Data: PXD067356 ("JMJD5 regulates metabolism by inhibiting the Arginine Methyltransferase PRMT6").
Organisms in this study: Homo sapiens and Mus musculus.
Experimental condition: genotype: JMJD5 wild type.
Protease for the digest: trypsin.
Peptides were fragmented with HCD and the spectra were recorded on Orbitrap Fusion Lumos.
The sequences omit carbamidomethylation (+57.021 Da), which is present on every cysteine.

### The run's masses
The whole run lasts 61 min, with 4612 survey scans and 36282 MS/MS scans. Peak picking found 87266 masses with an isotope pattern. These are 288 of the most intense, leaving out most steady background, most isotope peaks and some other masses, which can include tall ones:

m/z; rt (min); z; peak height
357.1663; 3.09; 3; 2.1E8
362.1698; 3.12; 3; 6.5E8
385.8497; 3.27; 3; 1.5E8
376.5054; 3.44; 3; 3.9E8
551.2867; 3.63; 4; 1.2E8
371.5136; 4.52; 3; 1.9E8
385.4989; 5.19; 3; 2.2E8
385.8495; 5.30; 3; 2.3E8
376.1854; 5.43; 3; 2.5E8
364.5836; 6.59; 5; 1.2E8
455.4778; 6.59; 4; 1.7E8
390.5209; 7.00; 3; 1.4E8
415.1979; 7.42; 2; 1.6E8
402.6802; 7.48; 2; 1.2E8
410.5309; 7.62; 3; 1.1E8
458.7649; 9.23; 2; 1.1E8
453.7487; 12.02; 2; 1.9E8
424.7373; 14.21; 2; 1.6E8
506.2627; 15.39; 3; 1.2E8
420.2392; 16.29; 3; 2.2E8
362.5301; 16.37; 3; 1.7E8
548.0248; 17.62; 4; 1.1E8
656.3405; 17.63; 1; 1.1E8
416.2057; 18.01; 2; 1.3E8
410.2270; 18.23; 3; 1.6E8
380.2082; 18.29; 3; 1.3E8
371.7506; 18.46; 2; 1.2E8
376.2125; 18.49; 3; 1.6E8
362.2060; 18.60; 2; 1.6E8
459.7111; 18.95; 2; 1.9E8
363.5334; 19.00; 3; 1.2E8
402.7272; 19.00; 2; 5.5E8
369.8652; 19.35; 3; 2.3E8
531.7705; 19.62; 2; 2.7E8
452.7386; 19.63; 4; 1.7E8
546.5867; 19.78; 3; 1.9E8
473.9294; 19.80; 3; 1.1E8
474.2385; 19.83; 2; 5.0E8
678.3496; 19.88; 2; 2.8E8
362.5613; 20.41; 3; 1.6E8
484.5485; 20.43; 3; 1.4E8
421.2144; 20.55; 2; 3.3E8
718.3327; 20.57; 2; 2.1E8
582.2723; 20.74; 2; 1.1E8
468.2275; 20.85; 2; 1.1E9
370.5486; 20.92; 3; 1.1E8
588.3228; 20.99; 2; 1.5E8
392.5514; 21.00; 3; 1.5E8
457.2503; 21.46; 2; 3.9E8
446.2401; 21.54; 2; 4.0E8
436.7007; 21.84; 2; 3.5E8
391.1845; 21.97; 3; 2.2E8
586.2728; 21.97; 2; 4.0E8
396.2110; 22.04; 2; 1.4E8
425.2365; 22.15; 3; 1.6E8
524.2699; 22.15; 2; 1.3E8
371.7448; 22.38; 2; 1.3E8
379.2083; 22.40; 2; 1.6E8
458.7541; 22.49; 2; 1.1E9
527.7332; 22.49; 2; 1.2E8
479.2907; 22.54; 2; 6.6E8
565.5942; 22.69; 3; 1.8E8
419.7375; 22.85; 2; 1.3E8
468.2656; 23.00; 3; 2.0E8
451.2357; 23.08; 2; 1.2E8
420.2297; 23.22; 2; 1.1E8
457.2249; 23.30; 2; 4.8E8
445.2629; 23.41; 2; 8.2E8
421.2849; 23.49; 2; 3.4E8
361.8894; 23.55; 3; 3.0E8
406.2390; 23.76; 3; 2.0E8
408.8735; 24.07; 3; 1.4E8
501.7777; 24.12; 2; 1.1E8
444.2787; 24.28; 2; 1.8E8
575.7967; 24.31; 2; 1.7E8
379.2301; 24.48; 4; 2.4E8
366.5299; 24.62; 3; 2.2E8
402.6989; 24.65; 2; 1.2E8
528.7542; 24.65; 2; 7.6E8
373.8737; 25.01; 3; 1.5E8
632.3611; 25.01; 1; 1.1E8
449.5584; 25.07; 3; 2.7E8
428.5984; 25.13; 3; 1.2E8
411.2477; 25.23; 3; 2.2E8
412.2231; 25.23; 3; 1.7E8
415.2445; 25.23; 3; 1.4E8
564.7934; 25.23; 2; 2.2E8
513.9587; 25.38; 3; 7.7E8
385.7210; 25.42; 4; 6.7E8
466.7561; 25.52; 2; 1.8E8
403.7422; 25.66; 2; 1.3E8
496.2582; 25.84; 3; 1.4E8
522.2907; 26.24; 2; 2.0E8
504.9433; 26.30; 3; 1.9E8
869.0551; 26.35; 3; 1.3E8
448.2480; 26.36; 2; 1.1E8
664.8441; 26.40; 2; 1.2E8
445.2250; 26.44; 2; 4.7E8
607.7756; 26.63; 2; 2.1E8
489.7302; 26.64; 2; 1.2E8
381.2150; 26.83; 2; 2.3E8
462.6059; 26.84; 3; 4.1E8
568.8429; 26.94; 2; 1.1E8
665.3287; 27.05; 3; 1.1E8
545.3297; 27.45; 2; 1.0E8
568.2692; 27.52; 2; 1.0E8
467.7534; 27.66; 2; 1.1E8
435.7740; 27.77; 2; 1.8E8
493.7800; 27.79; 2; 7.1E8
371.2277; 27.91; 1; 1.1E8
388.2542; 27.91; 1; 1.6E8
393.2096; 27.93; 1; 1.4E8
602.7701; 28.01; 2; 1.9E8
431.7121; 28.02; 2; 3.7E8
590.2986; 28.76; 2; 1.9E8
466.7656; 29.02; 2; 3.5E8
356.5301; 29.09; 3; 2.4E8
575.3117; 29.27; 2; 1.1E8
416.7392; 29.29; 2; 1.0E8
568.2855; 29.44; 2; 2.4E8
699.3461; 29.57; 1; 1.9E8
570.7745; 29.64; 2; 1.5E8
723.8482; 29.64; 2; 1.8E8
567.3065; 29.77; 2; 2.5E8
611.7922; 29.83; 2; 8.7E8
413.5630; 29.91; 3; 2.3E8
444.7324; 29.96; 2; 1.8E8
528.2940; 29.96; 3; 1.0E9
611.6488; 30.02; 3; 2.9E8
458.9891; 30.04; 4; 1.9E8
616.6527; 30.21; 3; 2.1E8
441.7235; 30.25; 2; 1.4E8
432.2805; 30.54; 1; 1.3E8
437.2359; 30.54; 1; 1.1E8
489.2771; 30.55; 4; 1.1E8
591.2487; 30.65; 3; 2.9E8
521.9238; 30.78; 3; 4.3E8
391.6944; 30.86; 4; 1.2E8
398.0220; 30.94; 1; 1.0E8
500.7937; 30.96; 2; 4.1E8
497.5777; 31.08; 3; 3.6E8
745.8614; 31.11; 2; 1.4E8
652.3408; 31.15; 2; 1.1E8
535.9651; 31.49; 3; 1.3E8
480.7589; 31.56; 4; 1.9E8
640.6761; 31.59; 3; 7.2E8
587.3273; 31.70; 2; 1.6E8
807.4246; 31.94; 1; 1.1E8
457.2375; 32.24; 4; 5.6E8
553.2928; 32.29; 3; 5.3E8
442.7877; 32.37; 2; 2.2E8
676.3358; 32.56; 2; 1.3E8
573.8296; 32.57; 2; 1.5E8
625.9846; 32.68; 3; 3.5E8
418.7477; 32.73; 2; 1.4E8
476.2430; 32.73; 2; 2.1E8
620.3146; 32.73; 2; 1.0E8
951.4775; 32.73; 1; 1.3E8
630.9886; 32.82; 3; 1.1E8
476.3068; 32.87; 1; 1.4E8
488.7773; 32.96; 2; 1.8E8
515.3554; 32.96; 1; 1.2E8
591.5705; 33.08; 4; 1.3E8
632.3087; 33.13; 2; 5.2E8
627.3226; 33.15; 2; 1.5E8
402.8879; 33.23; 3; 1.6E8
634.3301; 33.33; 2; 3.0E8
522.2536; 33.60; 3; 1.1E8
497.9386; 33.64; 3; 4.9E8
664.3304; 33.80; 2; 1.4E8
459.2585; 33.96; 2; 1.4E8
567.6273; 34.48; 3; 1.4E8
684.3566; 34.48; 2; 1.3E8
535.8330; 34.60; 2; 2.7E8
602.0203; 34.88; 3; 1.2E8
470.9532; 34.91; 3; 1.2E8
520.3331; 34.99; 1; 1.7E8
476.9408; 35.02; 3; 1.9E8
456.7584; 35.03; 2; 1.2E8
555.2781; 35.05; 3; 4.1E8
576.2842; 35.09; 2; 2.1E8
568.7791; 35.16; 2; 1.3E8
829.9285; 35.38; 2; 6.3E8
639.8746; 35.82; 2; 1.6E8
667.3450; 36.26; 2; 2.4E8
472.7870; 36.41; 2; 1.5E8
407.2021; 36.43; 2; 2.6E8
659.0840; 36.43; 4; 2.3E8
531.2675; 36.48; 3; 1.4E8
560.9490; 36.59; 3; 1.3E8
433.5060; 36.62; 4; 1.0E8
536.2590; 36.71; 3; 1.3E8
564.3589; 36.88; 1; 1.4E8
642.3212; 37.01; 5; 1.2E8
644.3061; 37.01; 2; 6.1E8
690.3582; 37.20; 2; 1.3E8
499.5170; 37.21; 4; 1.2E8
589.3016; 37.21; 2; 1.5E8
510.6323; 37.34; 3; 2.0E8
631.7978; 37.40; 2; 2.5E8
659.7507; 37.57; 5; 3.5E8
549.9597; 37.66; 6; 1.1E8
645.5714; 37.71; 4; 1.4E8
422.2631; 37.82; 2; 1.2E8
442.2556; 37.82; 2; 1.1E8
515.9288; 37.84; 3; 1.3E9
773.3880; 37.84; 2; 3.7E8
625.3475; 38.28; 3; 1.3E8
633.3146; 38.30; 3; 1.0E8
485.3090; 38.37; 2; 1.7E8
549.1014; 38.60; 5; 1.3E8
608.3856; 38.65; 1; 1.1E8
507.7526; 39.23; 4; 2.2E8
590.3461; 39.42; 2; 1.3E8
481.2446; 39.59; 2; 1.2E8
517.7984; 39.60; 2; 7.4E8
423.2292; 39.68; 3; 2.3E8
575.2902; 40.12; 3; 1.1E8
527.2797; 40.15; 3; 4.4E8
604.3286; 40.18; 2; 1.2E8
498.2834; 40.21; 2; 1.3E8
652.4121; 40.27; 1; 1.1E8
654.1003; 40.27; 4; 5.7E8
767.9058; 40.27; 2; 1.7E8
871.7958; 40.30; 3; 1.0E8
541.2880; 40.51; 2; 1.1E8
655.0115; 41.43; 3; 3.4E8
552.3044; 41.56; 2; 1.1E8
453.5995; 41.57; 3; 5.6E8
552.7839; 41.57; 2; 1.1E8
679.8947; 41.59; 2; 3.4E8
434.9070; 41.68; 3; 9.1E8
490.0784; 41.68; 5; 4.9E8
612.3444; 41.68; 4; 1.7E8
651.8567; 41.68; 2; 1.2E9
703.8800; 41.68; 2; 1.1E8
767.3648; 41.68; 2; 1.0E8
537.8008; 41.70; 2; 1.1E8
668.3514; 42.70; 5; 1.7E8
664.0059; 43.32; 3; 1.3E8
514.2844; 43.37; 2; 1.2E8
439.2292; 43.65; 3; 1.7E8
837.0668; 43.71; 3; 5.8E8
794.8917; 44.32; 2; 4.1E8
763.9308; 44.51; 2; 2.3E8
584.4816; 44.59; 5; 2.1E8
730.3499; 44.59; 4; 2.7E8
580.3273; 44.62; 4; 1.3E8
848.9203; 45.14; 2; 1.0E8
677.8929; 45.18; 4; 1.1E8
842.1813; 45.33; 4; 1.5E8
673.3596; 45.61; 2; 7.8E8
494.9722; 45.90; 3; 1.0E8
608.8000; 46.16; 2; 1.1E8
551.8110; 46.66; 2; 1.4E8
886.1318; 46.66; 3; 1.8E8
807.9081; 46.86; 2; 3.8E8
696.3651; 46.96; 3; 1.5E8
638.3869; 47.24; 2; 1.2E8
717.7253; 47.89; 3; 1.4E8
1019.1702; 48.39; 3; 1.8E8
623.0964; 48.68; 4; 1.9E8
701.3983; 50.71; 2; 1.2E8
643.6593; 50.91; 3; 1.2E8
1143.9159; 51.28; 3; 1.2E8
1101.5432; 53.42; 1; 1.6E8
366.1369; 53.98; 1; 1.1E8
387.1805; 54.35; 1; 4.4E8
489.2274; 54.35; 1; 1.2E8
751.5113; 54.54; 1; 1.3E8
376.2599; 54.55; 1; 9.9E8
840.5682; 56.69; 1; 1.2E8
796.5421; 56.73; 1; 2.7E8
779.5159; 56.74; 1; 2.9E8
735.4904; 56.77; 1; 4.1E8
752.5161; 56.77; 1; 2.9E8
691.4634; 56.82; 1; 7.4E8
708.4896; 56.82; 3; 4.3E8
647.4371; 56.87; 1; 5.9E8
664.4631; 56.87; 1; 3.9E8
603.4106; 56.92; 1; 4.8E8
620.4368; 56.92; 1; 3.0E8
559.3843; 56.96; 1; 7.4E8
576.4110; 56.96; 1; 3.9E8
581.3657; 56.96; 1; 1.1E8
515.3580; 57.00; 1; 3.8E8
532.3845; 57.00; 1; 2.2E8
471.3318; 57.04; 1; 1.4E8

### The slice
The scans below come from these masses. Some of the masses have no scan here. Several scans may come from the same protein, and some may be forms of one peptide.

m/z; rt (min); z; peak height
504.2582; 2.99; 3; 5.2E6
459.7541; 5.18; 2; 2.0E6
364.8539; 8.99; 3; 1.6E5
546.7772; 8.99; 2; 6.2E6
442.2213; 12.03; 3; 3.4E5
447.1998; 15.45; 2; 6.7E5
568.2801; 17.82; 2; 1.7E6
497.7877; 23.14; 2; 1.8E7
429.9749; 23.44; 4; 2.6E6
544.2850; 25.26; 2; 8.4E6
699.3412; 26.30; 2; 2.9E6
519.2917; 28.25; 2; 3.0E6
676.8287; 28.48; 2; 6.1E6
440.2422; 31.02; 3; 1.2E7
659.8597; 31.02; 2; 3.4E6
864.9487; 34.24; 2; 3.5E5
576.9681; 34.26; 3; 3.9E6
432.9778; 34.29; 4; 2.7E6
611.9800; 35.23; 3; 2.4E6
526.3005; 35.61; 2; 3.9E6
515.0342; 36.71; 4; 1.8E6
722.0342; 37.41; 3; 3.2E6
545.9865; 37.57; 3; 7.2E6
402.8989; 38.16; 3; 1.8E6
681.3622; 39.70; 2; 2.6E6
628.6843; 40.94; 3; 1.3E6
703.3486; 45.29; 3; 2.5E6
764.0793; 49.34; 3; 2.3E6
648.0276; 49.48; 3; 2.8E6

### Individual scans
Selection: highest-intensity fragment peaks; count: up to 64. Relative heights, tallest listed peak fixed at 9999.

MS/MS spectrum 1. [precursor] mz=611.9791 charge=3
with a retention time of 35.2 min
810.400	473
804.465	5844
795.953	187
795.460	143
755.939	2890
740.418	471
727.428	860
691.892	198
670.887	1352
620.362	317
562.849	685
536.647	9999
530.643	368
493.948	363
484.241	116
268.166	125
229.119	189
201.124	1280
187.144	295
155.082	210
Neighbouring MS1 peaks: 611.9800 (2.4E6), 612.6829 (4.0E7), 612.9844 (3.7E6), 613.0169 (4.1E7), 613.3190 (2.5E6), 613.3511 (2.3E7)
Leading candidate: TISDRWESQLWREK (prob. 60%)
Protein: RPA-related protein RADX (RADX, Q6NSI4), if the peptide is right
Assigned peaks: y12 2+ (810.400); a2 (187.144)

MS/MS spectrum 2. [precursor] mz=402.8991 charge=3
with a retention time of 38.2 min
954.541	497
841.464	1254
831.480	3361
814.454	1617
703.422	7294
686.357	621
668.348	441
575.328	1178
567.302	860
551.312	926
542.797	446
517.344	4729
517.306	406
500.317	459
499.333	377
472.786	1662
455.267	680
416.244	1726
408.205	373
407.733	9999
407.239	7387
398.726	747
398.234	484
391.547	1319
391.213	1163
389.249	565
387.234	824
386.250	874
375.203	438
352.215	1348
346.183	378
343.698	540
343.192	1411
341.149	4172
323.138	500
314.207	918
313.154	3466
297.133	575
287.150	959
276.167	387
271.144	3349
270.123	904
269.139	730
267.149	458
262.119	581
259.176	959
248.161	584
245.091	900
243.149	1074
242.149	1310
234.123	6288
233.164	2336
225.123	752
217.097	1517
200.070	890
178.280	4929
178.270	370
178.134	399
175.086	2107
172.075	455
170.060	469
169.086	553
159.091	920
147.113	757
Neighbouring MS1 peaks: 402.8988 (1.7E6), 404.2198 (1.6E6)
Leading candidate: NFIQWIRTK with an M+1 precursor (prob. 99%)
Protein: RPA-related protein RADX (RADX, Q6NSI4)
Assigned peaks: y1 (147.113); y2 (248.161); y4 (517.344); y4 2+ (259.176); y5 (703.422); y5 2+ (352.215); y6 (831.480); y6 2+ (416.244); y7 2+ (472.786); b2 (262.119); b3 (375.203); y3-H2O (386.250); y3-NH3 (387.234); y4-H2O (499.333); y4-NH3 (500.317); y5-NH3 2+ (343.698); y6-NH3 (814.454); y6-H2O 2+ (407.239); y6-NH3 2+ (407.733); b2-NH3 (245.091); a2 (234.123); int(IQ) (242.149); W immonium (159.091)

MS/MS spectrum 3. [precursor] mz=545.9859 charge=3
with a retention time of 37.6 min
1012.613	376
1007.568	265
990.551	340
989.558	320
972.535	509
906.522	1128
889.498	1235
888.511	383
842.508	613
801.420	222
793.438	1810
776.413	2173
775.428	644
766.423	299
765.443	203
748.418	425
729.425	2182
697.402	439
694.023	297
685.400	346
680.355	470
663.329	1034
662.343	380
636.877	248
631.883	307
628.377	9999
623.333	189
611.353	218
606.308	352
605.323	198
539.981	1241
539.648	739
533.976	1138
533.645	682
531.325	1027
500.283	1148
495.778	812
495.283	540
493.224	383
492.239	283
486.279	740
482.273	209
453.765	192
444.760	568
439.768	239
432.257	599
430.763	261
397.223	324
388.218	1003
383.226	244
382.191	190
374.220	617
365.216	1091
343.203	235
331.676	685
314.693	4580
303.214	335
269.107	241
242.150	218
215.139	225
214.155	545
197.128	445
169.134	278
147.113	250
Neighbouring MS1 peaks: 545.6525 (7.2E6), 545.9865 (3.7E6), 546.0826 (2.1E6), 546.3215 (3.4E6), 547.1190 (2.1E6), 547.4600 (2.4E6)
Leading candidate: QLMHLGLLTPVERK with an M+1 precursor (prob. 99%)
Protein: DENN domain-containing protein 4C (DENND4C, Q5VZ89)
Assigned peaks: y1 (147.113); y2 (303.214); y3 (432.257); y4 (531.325); y5 (628.377); y5 2+ (314.693); y6 (729.425); y6 2+ (365.216); y7 (842.508); y9 (1012.613); y11 2+ (631.883); y12 2+ (697.402); b2 (242.150); b5 (623.333); b6 (680.355); b7 (793.438); b7 2+ (397.223); b8 (906.522); b8 2+ (453.765); b9 (1007.568); y5-NH3 (611.353); b4-H2O (492.239); b4-NH3 (493.224); b5-H2O (605.323); b5-NH3 (606.308); b6-H2O (662.343); b6-NH3 (663.329); b6-H2O 2+ (331.676); b7-H2O (775.428); b7-NH3 (776.413); b7-H2O 2+ (388.218); b8-H2O (888.511); b8-NH3 (889.498); b8-H2O 2+ (444.760); b9-H2O (989.558); b9-NH3 (990.551); b9-H2O 2+ (495.283); b9-NH3 2+ (495.778); a2 (214.155); a7 (765.443); parent-H2O 3+ (539.648); parent-NH3 3+ (539.981); int(PV-CO) (169.134); int(PV) (197.128); int(LT) (215.139); int(MH) (269.107); int(LMH) (382.191); int(PVER) (482.273)

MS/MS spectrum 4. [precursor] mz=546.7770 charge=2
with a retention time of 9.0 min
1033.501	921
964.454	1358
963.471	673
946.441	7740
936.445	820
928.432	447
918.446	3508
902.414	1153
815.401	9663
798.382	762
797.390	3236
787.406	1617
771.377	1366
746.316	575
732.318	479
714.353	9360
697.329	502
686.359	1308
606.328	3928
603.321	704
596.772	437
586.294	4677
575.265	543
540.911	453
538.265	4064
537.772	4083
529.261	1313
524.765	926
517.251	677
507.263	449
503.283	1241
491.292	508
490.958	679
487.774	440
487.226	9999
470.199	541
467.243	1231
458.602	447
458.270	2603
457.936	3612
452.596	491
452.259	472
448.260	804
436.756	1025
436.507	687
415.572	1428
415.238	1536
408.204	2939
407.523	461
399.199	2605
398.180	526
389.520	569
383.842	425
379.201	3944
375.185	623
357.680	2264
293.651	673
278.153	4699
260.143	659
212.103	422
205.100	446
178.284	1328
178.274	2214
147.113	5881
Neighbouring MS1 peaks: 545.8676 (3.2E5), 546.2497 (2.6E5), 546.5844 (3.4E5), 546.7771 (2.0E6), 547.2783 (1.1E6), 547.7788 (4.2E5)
Leading candidate: RASGDVQTMK (prob. 99%)
Protein: DENN domain-containing protein 4C (DENND4C, Q5VZ89)
Assigned peaks: y1 (147.113); y2 (278.153); y3 (379.201); y4 (507.263); y5 (606.328); y9 (936.445); b5 (487.226); b6 (586.294); b6 2+ (293.651); b7 (714.353); b7 2+ (357.680); b8 (815.401); b8 2+ (408.204); b9 (946.441); y2-H2O (260.143); b5-NH3 (470.199); b7-NH3 (697.329); b8-H2O (797.390); b8-H2O 2+ (399.199); b9-H2O (928.432); a7 (686.359); a8 (787.406); a9 (918.446); parent-H2O 2+ (537.772); parent-NH3 2+ (538.265)

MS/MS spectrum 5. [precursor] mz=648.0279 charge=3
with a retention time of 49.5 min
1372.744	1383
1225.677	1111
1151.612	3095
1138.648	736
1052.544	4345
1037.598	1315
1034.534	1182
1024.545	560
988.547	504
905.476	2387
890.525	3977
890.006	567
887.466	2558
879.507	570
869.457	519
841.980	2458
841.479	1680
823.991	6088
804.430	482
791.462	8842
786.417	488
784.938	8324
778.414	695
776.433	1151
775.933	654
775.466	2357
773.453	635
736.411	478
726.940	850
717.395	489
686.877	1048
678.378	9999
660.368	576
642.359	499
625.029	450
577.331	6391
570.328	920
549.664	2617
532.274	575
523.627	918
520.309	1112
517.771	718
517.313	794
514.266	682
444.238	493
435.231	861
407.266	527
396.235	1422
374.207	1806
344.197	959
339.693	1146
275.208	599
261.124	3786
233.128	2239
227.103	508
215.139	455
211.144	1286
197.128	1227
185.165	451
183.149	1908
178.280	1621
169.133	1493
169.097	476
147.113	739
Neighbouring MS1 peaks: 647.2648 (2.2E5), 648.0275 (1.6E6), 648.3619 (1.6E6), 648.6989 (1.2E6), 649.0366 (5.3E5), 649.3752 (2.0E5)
Leading candidate: YPLPVFSTFVLTGSSAKK (prob. 99%)
Protein: DENN domain-containing protein 4C (DENND4C, Q5VZ89)
Assigned peaks: y1 (147.113); y2 (275.208); y5 (520.309); y6 (577.331); y7 (678.378); y7 2+ (339.693); y8 (791.462); y8 2+ (396.235); y9 (890.525); y10 (1037.598); y11 (1138.648); y12 (1225.677); y13 (1372.744); y13 2+ (686.877); y14 2+ (736.411); y15 2+ (784.938); y15 3+ (523.627); y16 2+ (841.479); y17 2+ (890.006); b2 (261.124); b3 (374.207); b5 (570.328); b6 (717.395); b7 (804.430); b8 (905.476); b9 (1052.544); b10 (1151.612); y7-H2O (660.368); y8-H2O (773.453); y15-H2O 2+ (775.933); b7-H2O (786.417); b8-H2O (887.466); b9-H2O (1034.534); a2 (233.128); a7 (776.433); a9 (1024.545); int(PV-CO) (169.133); int(PL-CO) (183.149); int(PV) (197.128); int(PL) (211.144); int(LT) (215.139); int(PVF) (344.197); int(PLPV) (407.266); int(PVFST) (532.274); y16 2+ isotope (841.980)

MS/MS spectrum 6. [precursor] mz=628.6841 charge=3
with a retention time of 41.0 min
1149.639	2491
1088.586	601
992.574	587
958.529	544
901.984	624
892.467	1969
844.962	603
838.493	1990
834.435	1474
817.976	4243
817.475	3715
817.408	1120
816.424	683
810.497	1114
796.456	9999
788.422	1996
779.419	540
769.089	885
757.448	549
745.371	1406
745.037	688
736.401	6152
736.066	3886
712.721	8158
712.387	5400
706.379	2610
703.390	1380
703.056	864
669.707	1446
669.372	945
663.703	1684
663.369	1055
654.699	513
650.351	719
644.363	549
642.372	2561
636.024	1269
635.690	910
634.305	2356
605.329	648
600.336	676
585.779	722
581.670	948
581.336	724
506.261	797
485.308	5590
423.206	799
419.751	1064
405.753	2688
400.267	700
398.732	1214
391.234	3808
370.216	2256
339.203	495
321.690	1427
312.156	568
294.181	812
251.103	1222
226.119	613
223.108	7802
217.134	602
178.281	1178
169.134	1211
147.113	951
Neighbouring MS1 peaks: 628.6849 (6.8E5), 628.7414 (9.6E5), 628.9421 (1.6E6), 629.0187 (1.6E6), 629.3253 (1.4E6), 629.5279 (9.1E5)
Leading candidate: SYPFRIQPVPVDPQIK (prob. 90%)
Protein: RPA-related protein RADX (RADX, Q6NSI4)
Assigned peaks: y1 (147.113); y4 (485.308); y5 (600.336); y7 (796.456); y7 2+ (398.732); y9 (992.574); y14 2+ (817.475); b2 (251.103); b7 (892.467); b9 (1088.586); a2 (223.108); int(PVP) (294.181); int(PVD) (312.156); int(IQP) (339.203); int(PVPVDP) (605.329); int(PFRIQ) (642.372); int(PVDPQI) (650.351); y14 2+ isotope (817.976)

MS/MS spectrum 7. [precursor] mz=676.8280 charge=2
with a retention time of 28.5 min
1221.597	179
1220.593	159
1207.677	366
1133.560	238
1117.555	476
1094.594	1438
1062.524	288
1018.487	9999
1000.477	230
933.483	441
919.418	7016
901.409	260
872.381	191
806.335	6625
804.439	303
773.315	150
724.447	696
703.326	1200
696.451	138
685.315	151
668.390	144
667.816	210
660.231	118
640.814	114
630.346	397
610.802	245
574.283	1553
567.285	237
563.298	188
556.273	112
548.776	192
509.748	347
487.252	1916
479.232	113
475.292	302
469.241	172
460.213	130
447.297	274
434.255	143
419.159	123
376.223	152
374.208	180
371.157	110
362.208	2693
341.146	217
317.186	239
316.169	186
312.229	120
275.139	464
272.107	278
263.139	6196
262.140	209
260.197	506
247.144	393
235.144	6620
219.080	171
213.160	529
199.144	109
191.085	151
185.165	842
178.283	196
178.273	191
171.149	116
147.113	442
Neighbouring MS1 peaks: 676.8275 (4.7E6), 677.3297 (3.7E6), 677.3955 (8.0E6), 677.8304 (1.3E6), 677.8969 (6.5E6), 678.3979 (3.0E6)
Leading candidate: MSAEEQLERMK with an M+1 precursor (prob. 90%)
Protein: Pleckstrin homology domain-containing family A member 7 (PLEKHA7, Q6IQ23)
Assigned peaks: y1 (147.113); y3 (434.255); y4 (563.298); y6 (804.439); y7 (933.483); y8 (1062.524); y9 (1133.560); y9 2+ (567.285); y10 (1220.593); y10 2+ (610.802); b2 (219.080); b4 (419.159); b3-H2O (272.107); a2 (191.085); y10 isotope (1221.597)

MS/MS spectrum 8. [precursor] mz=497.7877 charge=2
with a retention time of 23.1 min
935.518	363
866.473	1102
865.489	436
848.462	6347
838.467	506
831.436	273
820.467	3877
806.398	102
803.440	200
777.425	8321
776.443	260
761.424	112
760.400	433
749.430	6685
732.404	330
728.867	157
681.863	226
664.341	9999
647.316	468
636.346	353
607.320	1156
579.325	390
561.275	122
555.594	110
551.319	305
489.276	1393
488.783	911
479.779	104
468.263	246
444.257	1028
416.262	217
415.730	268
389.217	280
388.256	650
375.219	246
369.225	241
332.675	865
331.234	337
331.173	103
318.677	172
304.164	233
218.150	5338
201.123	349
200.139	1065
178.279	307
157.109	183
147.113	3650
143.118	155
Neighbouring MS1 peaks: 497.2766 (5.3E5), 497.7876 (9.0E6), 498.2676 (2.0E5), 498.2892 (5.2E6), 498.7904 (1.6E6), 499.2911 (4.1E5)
Leading candidate: RSSLYGIAK (prob. 99%)
Protein: DENN domain-containing protein 4C (DENND4C, Q5VZ89)
Assigned peaks: y1 (147.113); y2 (218.150); y3 (331.234); y4 (388.256); y5 (551.319); y8 (838.467); b3 (331.173); b4 (444.257); b5 (607.320); b5 2+ (304.164); b6 (664.341); b6 2+ (332.675); b7 (777.425); b7 2+ (389.217); b8 (848.462); y2-H2O (200.139); y2-NH3 (201.123); b6-NH3 (647.316); b7-NH3 (760.400); b8-NH3 (831.436); b8-H2O 2+ (415.730); a4 (416.262); a5 (579.325); a6 (636.346); a7 (749.430); a8 (820.467); parent-H2O 2+ (488.783); parent-NH3 2+ (489.276)

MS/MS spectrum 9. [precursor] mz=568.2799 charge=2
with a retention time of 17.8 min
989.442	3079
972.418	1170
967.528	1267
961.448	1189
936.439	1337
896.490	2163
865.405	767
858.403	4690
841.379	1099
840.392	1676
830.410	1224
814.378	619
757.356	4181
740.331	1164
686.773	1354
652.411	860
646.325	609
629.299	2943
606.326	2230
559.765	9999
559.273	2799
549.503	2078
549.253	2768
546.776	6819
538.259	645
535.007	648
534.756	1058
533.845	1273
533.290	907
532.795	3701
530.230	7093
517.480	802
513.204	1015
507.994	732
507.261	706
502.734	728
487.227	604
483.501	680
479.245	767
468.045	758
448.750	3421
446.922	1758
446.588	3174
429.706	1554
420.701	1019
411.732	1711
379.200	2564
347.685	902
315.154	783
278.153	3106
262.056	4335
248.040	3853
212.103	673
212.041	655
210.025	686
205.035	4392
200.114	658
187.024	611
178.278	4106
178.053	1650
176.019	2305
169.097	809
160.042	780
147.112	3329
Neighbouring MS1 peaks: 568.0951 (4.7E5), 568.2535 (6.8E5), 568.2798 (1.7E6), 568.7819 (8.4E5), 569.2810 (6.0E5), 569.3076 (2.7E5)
Against scan 4, the neutral mass is about 43.01 Da heavier. The peaks in common include that scan's y1, y2, y3, y4, y5 and y9. Shifted by that mass, divided by the ion's charge: that scan's b5 to 530.230, b6 to 629.299, b6 2+ to 315.154, b7 to 757.356, b8 to 858.403.
Leading candidate: [Carbamyl]-RASGDVQTMK (prob. 85%)
Protein: DENN domain-containing protein 4C (DENND4C, Q5VZ89)
Assigned peaks: y1 (147.112); y2 (278.153); y3 (379.200); y4 (507.261); y5 (606.326); y8 (865.405); y9 (936.439); b1 (200.114); b5 (530.230); b6 (629.299); b6 2+ (315.154); b7 (757.356); b8 (858.403); b8 2+ (429.706); b9 (989.442); b5-NH3 (513.204); b7-NH3 (740.331); b8-H2O (840.392); b8-NH3 (841.379); b8-H2O 2+ (420.701); b9-NH3 (972.418); a8 (830.410); a9 (961.448); parent-H2O 2+ (559.273); parent-NH3 2+ (559.765)

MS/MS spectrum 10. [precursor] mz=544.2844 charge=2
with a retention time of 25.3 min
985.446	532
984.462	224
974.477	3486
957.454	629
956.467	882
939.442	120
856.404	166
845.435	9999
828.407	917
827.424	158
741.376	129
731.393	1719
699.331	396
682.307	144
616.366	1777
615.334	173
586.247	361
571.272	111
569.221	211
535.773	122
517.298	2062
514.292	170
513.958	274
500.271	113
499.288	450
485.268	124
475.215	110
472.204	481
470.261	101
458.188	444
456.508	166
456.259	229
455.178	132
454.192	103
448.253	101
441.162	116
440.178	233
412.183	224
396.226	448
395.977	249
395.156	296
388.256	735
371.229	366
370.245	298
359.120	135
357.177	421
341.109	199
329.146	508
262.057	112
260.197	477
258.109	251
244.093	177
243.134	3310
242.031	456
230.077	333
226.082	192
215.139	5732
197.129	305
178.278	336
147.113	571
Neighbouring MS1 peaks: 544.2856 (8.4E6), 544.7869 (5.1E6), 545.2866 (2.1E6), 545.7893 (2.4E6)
Leading candidate: LENDVEQLK (prob. 99%)
Protein: Pleckstrin homology domain-containing family A member 7 (PLEKHA7, Q6IQ23)
Assigned peaks: y1 (147.113); y2 (260.197); y3 (388.256); y4 (517.298); y5 (616.366); y6 (731.393); y7 (845.435); y8 (974.477); b2 (243.134); b3 (357.177); b4 (472.204); b5 (571.272); y3-H2O (370.245); y3-NH3 (371.229); y4-H2O (499.288); y4-NH3 (500.271); y7-H2O (827.424); y7-NH3 (828.407); y8-H2O (956.467); y8-NH3 (957.454); b4-H2O (454.192); b4-NH3 (455.178); b6-H2O (682.307); a2 (215.139); parent-NH3 2+ (535.773); int(EN-H2O) (226.082); int(ND) (230.077); int(EN) (244.093); int(EQ) (258.109); int(NDV) (329.146); int(END-H2O) (341.109); int(END) (359.120); int(ENDV) (458.188); int(VEQL) (470.261)

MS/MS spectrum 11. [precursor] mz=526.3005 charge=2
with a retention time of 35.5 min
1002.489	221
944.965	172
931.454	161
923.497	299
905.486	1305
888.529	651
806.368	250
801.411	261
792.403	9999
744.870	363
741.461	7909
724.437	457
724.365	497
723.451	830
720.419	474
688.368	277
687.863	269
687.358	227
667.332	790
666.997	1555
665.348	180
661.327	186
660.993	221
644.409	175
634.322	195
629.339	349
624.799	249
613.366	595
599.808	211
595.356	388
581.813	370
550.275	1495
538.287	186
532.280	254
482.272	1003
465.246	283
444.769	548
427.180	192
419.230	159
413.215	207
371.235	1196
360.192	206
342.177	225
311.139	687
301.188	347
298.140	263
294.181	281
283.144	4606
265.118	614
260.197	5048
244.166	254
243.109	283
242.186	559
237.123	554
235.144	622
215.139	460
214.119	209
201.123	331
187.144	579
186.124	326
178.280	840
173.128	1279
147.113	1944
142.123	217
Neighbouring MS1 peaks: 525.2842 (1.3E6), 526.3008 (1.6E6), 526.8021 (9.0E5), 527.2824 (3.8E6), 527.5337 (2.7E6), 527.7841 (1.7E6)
Leading candidate: YFPRLDLK (prob. 99%)
Protein: DENN domain-containing protein 4C (DENND4C, Q5VZ89)
Assigned peaks: y1 (147.113); y2 (260.197); y5 (644.409); y6 (741.461); y6 2+ (371.235); y7 (888.529); y7 2+ (444.769); b2 (311.139); b6 (792.403); b7 (905.486); y2-H2O (242.186); y6-H2O (723.451); y6-NH3 (724.437); a2 (283.144); int(PRLD) (482.272); int(PRLDL) (595.356)

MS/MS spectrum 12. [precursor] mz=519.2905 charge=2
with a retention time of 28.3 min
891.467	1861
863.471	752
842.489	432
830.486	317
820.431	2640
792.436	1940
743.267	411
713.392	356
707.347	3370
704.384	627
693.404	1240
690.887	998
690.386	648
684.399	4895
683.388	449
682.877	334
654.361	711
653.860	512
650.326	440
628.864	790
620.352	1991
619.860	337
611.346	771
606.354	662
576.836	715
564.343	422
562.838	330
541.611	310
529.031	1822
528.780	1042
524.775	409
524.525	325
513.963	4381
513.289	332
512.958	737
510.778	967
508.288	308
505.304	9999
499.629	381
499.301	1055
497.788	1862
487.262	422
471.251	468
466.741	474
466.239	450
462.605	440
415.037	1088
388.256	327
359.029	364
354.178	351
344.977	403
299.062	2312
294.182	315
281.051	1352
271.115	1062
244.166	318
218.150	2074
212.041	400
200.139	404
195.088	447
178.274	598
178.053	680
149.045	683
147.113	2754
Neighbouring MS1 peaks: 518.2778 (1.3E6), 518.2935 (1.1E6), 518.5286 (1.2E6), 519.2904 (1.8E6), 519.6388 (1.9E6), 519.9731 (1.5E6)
Leading candidate: not identified

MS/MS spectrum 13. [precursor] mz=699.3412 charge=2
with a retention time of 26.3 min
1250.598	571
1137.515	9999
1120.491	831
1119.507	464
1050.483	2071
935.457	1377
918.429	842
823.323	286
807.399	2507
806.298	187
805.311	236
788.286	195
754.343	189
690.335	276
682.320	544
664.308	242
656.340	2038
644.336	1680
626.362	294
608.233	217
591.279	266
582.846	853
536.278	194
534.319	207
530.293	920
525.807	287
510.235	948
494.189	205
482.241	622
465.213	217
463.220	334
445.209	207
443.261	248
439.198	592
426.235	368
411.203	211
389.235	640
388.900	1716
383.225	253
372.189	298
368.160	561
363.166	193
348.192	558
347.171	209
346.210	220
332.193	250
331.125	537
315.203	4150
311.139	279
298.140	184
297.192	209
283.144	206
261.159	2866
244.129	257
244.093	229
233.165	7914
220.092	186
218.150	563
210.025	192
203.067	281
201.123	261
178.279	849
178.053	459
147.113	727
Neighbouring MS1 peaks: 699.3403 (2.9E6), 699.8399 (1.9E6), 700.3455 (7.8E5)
Leading candidate: FLSDQYNSQPAK (prob. 99%)
Protein: RPA-related protein RADX (RADX, Q6NSI4)
Assigned peaks: y1 (147.113); y2 (218.150); y3 (315.203); y4 (443.261); y5 (530.293); y6 (644.336); y7 (807.399); y8 (935.457); y9 (1050.483); y10 (1137.515); y11 (1250.598); b2 (261.159); b3 (348.192); b4 (463.220); b5 (591.279); b6 (754.343); y2-NH3 (201.123); y3-H2O (297.192); y4-NH3 (426.235); y8-NH3 (918.429); y10-H2O (1119.507); y10-NH3 (1120.491); b4-H2O (445.209); a2 (233.165); parent-H2O 2+ (690.335); int(SD) (203.067); int(DQ) (244.093); int(SDQ) (331.125); int(SDQY) (494.189)

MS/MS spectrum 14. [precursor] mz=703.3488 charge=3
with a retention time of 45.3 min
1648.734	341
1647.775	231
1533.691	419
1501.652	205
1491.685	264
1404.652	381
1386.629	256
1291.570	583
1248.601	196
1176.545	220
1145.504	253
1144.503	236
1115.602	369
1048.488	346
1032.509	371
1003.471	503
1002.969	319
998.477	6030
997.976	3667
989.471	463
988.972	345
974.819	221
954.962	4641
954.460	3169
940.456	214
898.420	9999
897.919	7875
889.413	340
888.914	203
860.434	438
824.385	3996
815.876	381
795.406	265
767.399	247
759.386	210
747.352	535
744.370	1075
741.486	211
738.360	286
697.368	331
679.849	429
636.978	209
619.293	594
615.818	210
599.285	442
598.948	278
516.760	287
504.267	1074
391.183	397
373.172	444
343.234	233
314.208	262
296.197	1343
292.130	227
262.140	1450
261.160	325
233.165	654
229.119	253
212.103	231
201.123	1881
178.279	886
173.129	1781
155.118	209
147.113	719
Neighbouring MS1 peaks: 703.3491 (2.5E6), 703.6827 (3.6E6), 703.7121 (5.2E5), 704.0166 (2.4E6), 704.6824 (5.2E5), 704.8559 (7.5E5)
Leading candidate: LSIFCEQDRVLQDLEDK (prob. 99%)
Protein: Pleckstrin homology domain-containing family A member 7 (PLEKHA7, Q6IQ23)
Assigned peaks: y1 (147.113); y2 (262.140); y3 (391.183); y4 (504.267); y5 (619.293); y6 (747.352); y7 (860.434); y9 (1115.602); y10 2+ (615.818); y11 2+ (679.849); y12 2+ (744.370); y13 (1647.775); y13 2+ (824.385); y14 2+ (897.919); y14 3+ (598.948); y15 2+ (954.460); y16 2+ (997.976); b2 (201.123); b3 (314.208); b10 (1248.601); y3-H2O (373.172); y13-NH3 2+ (815.876); y14-H2O 2+ (888.914); y14-NH3 2+ (889.413); y16-H2O 2+ (988.972); y16-NH3 2+ (989.471); b3-H2O (296.197); a2 (173.129); int(DL) (229.119); int(IF-CO) (233.165); int(IF) (261.160); y14 3+ isotope (599.285); y14 2+ isotope (898.420); y15 2+ isotope (954.962); y16 2+ isotope (998.477)

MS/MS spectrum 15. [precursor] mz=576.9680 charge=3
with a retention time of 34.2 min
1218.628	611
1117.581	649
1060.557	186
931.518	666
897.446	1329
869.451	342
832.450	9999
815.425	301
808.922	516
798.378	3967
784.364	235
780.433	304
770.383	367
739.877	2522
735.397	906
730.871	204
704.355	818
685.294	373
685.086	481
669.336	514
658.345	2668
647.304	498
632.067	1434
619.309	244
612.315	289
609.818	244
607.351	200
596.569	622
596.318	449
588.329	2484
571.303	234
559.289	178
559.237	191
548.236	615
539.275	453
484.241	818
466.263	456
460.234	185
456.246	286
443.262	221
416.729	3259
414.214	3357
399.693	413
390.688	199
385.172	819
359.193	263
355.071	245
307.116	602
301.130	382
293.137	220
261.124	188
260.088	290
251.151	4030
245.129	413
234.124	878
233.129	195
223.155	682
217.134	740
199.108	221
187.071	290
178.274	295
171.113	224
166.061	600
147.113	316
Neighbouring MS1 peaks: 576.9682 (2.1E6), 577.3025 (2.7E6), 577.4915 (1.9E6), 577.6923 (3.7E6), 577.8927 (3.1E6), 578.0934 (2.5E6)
Leading candidate: LHYPTGEVPFPRGMK (prob. 99%)
Protein: DENN domain-containing protein 4C (DENND4C, Q5VZ89)
Assigned peaks: y1 (147.113); y5 (588.329); y6 (735.397); y7 (832.450); y7 2+ (416.729); y8 (931.518); y8 2+ (466.263); y9 (1060.557); y10 (1117.581); y10 2+ (559.289); y11 (1218.628); y11 2+ (609.818); y12 2+ (658.345); y13 2+ (739.877); y14 3+ (539.275); b2 (251.151); b3 (414.214); b5 (612.315); b6 (669.336); b7 (798.378); b7 2+ (399.693); b8 (897.446); y2-NH3 (261.124); y7-NH3 (815.425); y13-H2O 2+ (730.871); b7-H2O 2+ (390.688); a2 (223.155); a7 (770.383); a8 (869.451); int(PT-CO) (171.113); int(GE) (187.071); int(PT) (199.108); int(PF-CO) (217.134); int(PF) (245.129); int(HY) (301.130); int(PTGE) (385.172); int(PTGEV) (484.241)

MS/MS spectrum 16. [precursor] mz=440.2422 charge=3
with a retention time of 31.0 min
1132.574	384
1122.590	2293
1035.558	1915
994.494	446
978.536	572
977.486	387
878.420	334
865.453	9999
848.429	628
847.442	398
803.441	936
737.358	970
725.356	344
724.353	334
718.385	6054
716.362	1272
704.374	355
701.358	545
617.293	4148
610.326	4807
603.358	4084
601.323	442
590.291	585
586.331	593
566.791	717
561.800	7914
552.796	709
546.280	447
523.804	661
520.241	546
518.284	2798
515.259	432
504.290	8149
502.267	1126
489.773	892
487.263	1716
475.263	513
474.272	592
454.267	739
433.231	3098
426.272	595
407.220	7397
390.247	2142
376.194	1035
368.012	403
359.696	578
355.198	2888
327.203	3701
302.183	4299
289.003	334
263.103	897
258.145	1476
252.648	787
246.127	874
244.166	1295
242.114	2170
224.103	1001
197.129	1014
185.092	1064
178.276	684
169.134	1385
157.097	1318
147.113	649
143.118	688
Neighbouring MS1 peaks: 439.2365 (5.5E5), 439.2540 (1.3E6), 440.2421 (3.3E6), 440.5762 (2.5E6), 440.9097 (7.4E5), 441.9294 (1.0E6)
Leading candidate: VPSGIFDVNSRK (prob. 99%)
Protein: DENN domain-containing protein 4C (DENND4C, Q5VZ89)
Assigned peaks: y1 (147.113); y3 (390.247); y4 (504.290); y4 2+ (252.648); y5 (603.358); y5 2+ (302.183); y6 (718.385); y6 2+ (359.696); y7 (865.453); y7 2+ (433.231); y8 (978.536); y8 2+ (489.773); y9 (1035.558); y9 2+ (518.284); y10 (1122.590); y10 2+ (561.800); y11 2+ (610.326); y11 3+ (407.220); b2 (197.129); b5 (454.267); b7 (716.362); y4-NH3 (487.263); y5-NH3 (586.331); y6-NH3 (701.358); y7-H2O (847.442); y7-NH3 (848.429); y10-H2O 2+ (552.796); a2 (169.134); a5 (426.272); int(PS-CO) (157.097); int(PS) (185.092); int(PSG-H2O) (224.103); int(PSG) (242.114); int(SGI) (258.145); int(FD) (263.103); int(PSGI) (355.198); int(PSGIF) (502.267); int(PSGIFD) (617.293)

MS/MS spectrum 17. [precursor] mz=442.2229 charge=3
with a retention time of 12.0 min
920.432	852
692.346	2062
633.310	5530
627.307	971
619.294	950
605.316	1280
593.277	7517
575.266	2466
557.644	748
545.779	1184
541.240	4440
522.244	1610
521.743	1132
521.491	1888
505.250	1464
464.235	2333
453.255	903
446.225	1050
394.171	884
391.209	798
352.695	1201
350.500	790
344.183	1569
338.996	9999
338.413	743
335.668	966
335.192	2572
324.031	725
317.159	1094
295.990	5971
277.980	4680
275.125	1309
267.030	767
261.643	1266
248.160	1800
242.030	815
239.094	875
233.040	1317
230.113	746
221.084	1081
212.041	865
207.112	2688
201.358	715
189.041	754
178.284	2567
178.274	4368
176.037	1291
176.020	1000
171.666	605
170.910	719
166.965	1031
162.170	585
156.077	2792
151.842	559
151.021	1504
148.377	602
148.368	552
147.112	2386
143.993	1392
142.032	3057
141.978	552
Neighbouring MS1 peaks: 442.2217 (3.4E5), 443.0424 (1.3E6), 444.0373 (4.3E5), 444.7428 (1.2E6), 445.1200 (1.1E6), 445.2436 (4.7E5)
Leading candidate: AYRNQVEESTK (prob. 99%)
Protein: Sarcolemmal membrane-associated protein (SLMAP, Q14BN4)
Assigned peaks: y1 (147.112); y2 (248.160); y3 (335.192); y4 (464.235); y5 (593.277); y6 (692.346); y9 2+ (545.779); y10 2+ (627.307); b3 (391.209); b4 (505.250); b5 (633.310); b5 2+ (317.159); y4-H2O (446.225); y5-H2O (575.266); a2 (207.112); a5 (605.316)

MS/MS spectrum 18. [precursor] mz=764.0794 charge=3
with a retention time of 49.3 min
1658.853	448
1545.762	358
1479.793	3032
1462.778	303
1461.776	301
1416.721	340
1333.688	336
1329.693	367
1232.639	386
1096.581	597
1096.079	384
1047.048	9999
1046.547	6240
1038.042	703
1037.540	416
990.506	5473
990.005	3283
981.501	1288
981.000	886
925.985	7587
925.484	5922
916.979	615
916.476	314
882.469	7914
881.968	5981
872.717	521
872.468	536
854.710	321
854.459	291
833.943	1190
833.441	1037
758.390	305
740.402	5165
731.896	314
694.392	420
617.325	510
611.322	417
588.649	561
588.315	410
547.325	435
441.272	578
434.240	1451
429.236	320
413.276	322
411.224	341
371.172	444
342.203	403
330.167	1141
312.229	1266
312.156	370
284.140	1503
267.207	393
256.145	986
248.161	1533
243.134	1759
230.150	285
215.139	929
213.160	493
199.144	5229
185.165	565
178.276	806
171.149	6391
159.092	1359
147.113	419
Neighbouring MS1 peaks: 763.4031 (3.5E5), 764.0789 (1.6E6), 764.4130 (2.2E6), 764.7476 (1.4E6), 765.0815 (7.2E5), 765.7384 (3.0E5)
Leading candidate: VVLESPWPSSTRSGIFLWTK (prob. 99%)
Protein: DENN domain-containing protein 4C (DENND4C, Q5VZ89)
Assigned peaks: y1 (147.113); y2 (248.161); y3 (434.240); y4 (547.325); y5 (694.392); y13 (1479.793); y13 2+ (740.402); y14 2+ (833.441); y15 2+ (881.968); y16 2+ (925.484); y17 2+ (990.005); y18 2+ (1046.547); y19 2+ (1096.079); b2 (199.144); b3 (312.229); b4 (441.272); y2-H2O (230.150); y13-H2O (1461.776); y13-NH3 (1462.778); y13-NH3 2+ (731.896); y16-H2O 2+ (916.476); y16-NH3 2+ (916.979); y17-H2O 2+ (981.000); y17-NH3 2+ (981.501); y18-H2O 2+ (1037.540); y18-NH3 2+ (1038.042); a2 (171.149); a4 (413.276); int(VL-CO) (185.165); int(VL) (213.160); int(LE-CO) (215.139); int(LE) (243.134); int(PW-CO) (256.145); int(PW) (284.140); int(LES-H2O) (312.156); int(LES) (330.167); int(VLE) (342.203); int(SPW) (371.172); int(VLES) (429.236); W immonium (159.092); y14 2+ isotope (833.943); y15 2+ isotope (882.469); y16 2+ isotope (925.985); y17 2+ isotope (990.506); y18 2+ isotope (1047.048); y19 2+ isotope (1096.581)

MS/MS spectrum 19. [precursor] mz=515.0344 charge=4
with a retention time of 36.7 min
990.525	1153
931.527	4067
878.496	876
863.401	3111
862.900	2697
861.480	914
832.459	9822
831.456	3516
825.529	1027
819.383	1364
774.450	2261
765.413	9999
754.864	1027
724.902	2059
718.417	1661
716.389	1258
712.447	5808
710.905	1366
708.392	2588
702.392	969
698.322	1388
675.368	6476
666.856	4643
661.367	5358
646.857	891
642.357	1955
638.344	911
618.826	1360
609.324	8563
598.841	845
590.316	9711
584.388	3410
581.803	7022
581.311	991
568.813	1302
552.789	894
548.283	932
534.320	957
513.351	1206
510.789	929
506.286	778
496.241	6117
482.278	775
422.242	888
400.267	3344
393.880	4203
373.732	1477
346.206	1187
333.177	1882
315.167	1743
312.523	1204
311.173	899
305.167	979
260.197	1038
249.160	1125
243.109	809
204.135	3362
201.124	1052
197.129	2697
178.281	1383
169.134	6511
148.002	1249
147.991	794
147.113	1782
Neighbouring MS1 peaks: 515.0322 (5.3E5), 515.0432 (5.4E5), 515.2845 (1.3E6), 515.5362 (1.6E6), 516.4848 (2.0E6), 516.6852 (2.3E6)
Leading candidate: [Carbamyl]-RGRDKPPLTDIGVLYEGK (prob. 80%)
Protein: DENN domain-containing protein 4C (DENND4C, Q5VZ89), if the peptide is right
Assigned peaks: y1 (147.113); y2 (204.135); y3 (333.177); y4 (496.241); y5 (609.324); y5 2+ (305.167); y6 (708.392); y7 (765.413); y8 (878.496); b8 2+ (482.278); b10 2+ (590.316); b10 3+ (393.880); b11 2+ (646.857); b12 2+ (675.368); b13 2+ (724.902); y3-H2O (315.167); y8-NH3 (861.480); b5-H2O (638.344); b7-H2O (832.459); b10-H2O 2+ (581.311); b10-NH3 2+ (581.803); b12-NH3 2+ (666.856); b13-NH3 2+ (716.389)

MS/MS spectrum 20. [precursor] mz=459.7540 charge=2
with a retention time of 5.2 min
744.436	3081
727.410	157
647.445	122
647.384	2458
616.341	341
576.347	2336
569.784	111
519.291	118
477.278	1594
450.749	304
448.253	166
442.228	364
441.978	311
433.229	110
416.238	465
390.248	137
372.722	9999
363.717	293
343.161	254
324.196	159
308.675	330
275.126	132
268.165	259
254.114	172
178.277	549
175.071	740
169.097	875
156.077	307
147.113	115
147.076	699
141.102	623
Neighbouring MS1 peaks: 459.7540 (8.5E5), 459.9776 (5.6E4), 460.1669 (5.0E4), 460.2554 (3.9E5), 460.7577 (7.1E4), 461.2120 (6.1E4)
Leading candidate: SSPAVSRSK (prob. 99%)
Protein: DENN domain-containing protein 4C (DENND4C, Q5VZ89)
Assigned peaks: y1 (147.113); y3 (390.248); y4 (477.278); y5 (576.347); y6 (647.384); y6 2+ (324.196); y7 (744.436); y7 2+ (372.722); y8 2+ (416.238); b2 (175.071); b4 (343.161); b5 (442.228); y7-NH3 (727.410); y7-H2O 2+ (363.717); b3-H2O (254.114); a2 (147.076); parent-H2O 2+ (450.749); int(PA-CO) (141.102); int(PA) (169.097); int(PAV) (268.165)

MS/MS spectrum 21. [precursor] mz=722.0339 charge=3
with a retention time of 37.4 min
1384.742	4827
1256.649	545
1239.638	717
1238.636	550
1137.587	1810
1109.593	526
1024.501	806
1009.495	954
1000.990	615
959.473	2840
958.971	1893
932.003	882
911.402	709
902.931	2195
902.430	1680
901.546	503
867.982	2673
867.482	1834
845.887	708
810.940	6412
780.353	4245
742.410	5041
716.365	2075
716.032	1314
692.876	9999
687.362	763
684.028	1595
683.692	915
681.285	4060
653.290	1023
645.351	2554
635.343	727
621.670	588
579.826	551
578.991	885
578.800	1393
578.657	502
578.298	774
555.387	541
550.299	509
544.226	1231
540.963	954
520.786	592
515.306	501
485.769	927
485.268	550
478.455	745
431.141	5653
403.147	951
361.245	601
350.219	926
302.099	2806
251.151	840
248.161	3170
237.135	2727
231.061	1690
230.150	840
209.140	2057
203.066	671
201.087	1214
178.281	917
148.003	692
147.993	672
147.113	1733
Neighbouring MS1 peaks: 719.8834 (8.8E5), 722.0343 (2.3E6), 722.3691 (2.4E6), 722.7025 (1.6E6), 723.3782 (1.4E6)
Leading candidate: DDAEIHVPEEQAARELITK (prob. 99%)
Protein: DENN domain-containing protein 4C (DENND4C, Q5VZ89)
Assigned peaks: y1 (147.113); y2 (248.161); y3 (361.245); y8 (901.546); y9 2+ (515.306); y10 2+ (579.826); y12 (1384.742); y12 2+ (692.876); y13 2+ (742.410); y14 2+ (810.940); y15 2+ (867.482); y16 2+ (932.003); y16 3+ (621.670); y17 3+ (645.351); y18 3+ (683.692); b2 (231.061); b3 (302.099); b4 (431.141); b5 (544.226); b6 (681.285); b7 (780.353); b15 2+ (845.887); b16 2+ (902.430); b17 2+ (958.971); b18 2+ (1009.495); y2-H2O (230.150); y11-H2O 2+ (635.343); b18-NH3 2+ (1000.990); a2 (203.066); a4 (403.147); a6 (653.290); parent-H2O 3+ (716.032); parent-NH3 3+ (716.365); int(AE) (201.087); int(HV-CO) (209.140); int(HV) (237.135); int(IH) (251.151); int(IHV) (350.219); y18 3+ isotope (684.028); y15 2+ isotope (867.982); b16 2+ isotope (902.931); b17 2+ isotope (959.473)

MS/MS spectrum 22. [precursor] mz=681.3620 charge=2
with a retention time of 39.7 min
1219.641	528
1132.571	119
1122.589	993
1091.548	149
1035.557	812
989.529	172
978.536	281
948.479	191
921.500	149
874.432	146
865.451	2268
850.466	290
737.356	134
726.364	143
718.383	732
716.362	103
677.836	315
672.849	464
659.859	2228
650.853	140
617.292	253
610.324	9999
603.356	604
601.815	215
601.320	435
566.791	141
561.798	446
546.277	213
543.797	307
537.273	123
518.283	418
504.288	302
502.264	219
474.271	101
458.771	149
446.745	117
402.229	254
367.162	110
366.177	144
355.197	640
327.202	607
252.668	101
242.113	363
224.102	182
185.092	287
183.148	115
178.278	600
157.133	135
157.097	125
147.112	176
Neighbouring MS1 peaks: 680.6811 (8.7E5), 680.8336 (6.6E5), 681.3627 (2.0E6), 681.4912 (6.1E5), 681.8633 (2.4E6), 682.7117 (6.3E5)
Against scan 16, this peptide measures about 43.00 Da heavier. Shared peaks include scan 16's y6, y7, y8, y9, y9 2+, y10, y10 2+ and y11 2+.
Leading candidate: [Carbamyl]-VPSGIFDVNSRK (prob. 90%)
Protein: DENN domain-containing protein 4C (DENND4C, Q5VZ89)
Assigned peaks: y1 (147.112); y4 (504.288); y5 (603.356); y6 (718.383); y7 (865.451); y8 (978.536); y9 (1035.557); y9 2+ (518.283); y10 (1122.589); y10 2+ (561.798); y11 (1219.641); y11 2+ (610.324); y11-H2O 2+ (601.320); y11-NH3 2+ (601.815); b4-H2O (366.177); parent-NH3 2+ (672.849); int(PS-CO) (157.097); int(PS) (185.092); int(PSG-H2O) (224.102); int(PSG) (242.113); int(PSGI) (355.197); int(PSGIF) (502.264); int(PSGIFD) (617.292)

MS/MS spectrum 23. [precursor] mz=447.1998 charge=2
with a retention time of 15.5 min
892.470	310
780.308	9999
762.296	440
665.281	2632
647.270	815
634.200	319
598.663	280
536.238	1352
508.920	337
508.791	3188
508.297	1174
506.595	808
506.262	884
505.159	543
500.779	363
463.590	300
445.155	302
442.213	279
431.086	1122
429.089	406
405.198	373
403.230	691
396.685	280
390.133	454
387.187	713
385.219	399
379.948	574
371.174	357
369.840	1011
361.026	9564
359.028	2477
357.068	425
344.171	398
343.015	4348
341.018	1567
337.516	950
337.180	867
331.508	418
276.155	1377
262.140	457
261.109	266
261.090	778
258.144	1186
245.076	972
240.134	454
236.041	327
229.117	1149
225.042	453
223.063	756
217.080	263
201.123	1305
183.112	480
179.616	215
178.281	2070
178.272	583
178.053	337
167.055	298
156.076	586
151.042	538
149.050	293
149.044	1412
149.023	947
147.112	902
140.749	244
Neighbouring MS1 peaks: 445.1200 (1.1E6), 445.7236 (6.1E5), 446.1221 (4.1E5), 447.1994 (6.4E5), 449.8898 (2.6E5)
Leading candidate: IDEMEEK (prob. 99%)
Protein: Sarcolemmal membrane-associated protein (SLMAP, Q14BN4)
Assigned peaks: y1 (147.112); y2 (276.155); y3 (405.198); y4 (536.238); y5 (665.281); y6 (780.308); b2 (229.117); y2-H2O (258.144); y3-H2O (387.187); y5-H2O (647.270); y6-H2O (762.296); a2 (201.123); int(EME) (390.133); int(DEME) (505.159)

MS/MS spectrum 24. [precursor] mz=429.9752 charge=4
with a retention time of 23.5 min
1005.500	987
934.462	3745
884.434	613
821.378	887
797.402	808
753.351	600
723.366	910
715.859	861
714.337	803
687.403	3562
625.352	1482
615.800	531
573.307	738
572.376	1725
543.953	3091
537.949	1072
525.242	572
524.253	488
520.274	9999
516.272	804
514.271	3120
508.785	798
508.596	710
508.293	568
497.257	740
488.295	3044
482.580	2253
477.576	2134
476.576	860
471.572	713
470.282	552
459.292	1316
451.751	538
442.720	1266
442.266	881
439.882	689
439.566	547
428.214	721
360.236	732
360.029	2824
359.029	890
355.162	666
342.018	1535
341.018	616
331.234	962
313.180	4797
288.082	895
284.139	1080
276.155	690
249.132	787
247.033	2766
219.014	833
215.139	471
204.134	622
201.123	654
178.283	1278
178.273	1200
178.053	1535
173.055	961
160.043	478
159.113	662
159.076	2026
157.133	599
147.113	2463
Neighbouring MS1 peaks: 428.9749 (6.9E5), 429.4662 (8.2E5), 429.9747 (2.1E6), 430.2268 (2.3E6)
Leading candidate: SALERLYSGDHQRGK (prob. 99%)
Protein: Pleckstrin homology domain-containing family A member 7 (PLEKHA7, Q6IQ23)
Assigned peaks: y1 (147.113); y2 (204.134); y3 (360.236); y4 (488.295); y5 (625.352); y5 2+ (313.180); y7 (797.402); y8 (884.434); y8 2+ (442.720); y9 2+ (524.253); y11 3+ (439.566); y12 2+ (723.366); y12 3+ (482.580); y13 3+ (520.274); y14 3+ (543.953); b2 (159.076); y4-H2O (470.282)
Probable second peptide in the scan: GDDLQAIK, 2+, precursor 430.23. Ions: b2 (173.055); b3 (288.082); y3 (331.234); y4 (459.292); y5 (572.376); y6 (687.403)

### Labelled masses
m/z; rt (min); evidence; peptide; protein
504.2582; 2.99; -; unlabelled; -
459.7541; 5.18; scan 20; SSPAVSRSK; DENND4C
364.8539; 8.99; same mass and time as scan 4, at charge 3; RASGDVQTMK; DENND4C
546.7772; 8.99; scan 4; RASGDVQTMK; DENND4C
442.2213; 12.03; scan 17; AYRNQVEESTK; SLMAP
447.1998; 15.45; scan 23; IDEMEEK; SLMAP
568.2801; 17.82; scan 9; [Carbamyl]-RASGDVQTMK; DENND4C
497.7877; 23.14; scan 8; RSSLYGIAK; DENND4C
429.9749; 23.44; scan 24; SALERLYSGDHQRGK; PLEKHA7
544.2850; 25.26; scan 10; LENDVEQLK; PLEKHA7
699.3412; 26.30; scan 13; FLSDQYNSQPAK; RADX
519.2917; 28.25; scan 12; unlabelled; -
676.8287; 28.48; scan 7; MSAEEQLERMK with an M+1 precursor; PLEKHA7
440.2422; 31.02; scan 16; VPSGIFDVNSRK; DENND4C
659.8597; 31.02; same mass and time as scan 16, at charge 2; VPSGIFDVNSRK; DENND4C
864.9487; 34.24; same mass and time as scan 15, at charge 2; LHYPTGEVPFPRGMK; DENND4C
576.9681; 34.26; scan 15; LHYPTGEVPFPRGMK; DENND4C
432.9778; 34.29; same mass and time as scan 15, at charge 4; LHYPTGEVPFPRGMK; DENND4C
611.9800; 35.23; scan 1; TISDRWESQLWREK (uncertain); RADX, if the peptide is right
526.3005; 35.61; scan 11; YFPRLDLK; DENND4C
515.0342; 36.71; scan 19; [Carbamyl]-RGRDKPPLTDIGVLYEGK (uncertain); DENND4C, if the peptide is right
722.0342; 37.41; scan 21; DDAEIHVPEEQAARELITK; DENND4C
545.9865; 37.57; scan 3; QLMHLGLLTPVERK with an M+1 precursor; DENND4C
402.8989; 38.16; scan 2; NFIQWIRTK with an M+1 precursor; RADX
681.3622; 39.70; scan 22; [Carbamyl]-VPSGIFDVNSRK; DENND4C
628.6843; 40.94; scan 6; SYPFRIQPVPVDPQIK; RADX
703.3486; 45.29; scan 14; LSIFCEQDRVLQDLEDK; PLEKHA7
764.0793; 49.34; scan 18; VVLESPWPSSTRSGIFLWTK; DENND4C
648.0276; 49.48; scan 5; YPLPVFSTFVLTGSSAKK; DENND4C

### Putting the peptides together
- Scans 2, 6 and 13: 3 peptides of RPA-related protein RADX (RADX, Q6NSI4). These scans cover residues 306-321, 484-492 and 717-728 of its 855 residues. Scan 1 may belong here too.
- Scans 3, 4, 5, 8, 9, 11, 15, 16, 18, 20, 21 and 22: 10 peptides of DENN domain-containing protein 4C (DENND4C, Q5VZ89). These scans cover residues 250-267, 288-301, 710-717, 864-883, 928-946, 987-998, 1182-1190, 1296-1304, 1445-1459 and 1611-1620 of its 1909 residues. Scan 19 may belong here too.
- Scans 7, 10, 14 and 24: 4 peptides of Pleckstrin homology domain-containing family A member 7 (PLEKHA7, Q6IQ23). These scans cover residues 695-711, 781-789 and 1056-1081 of its 1121 residues.
- Scans 17 and 23: 2 peptides of Sarcolemmal membrane-associated protein (SLMAP, Q14BN4). These scans cover residues 346-352 and 533-543 of its 828 residues.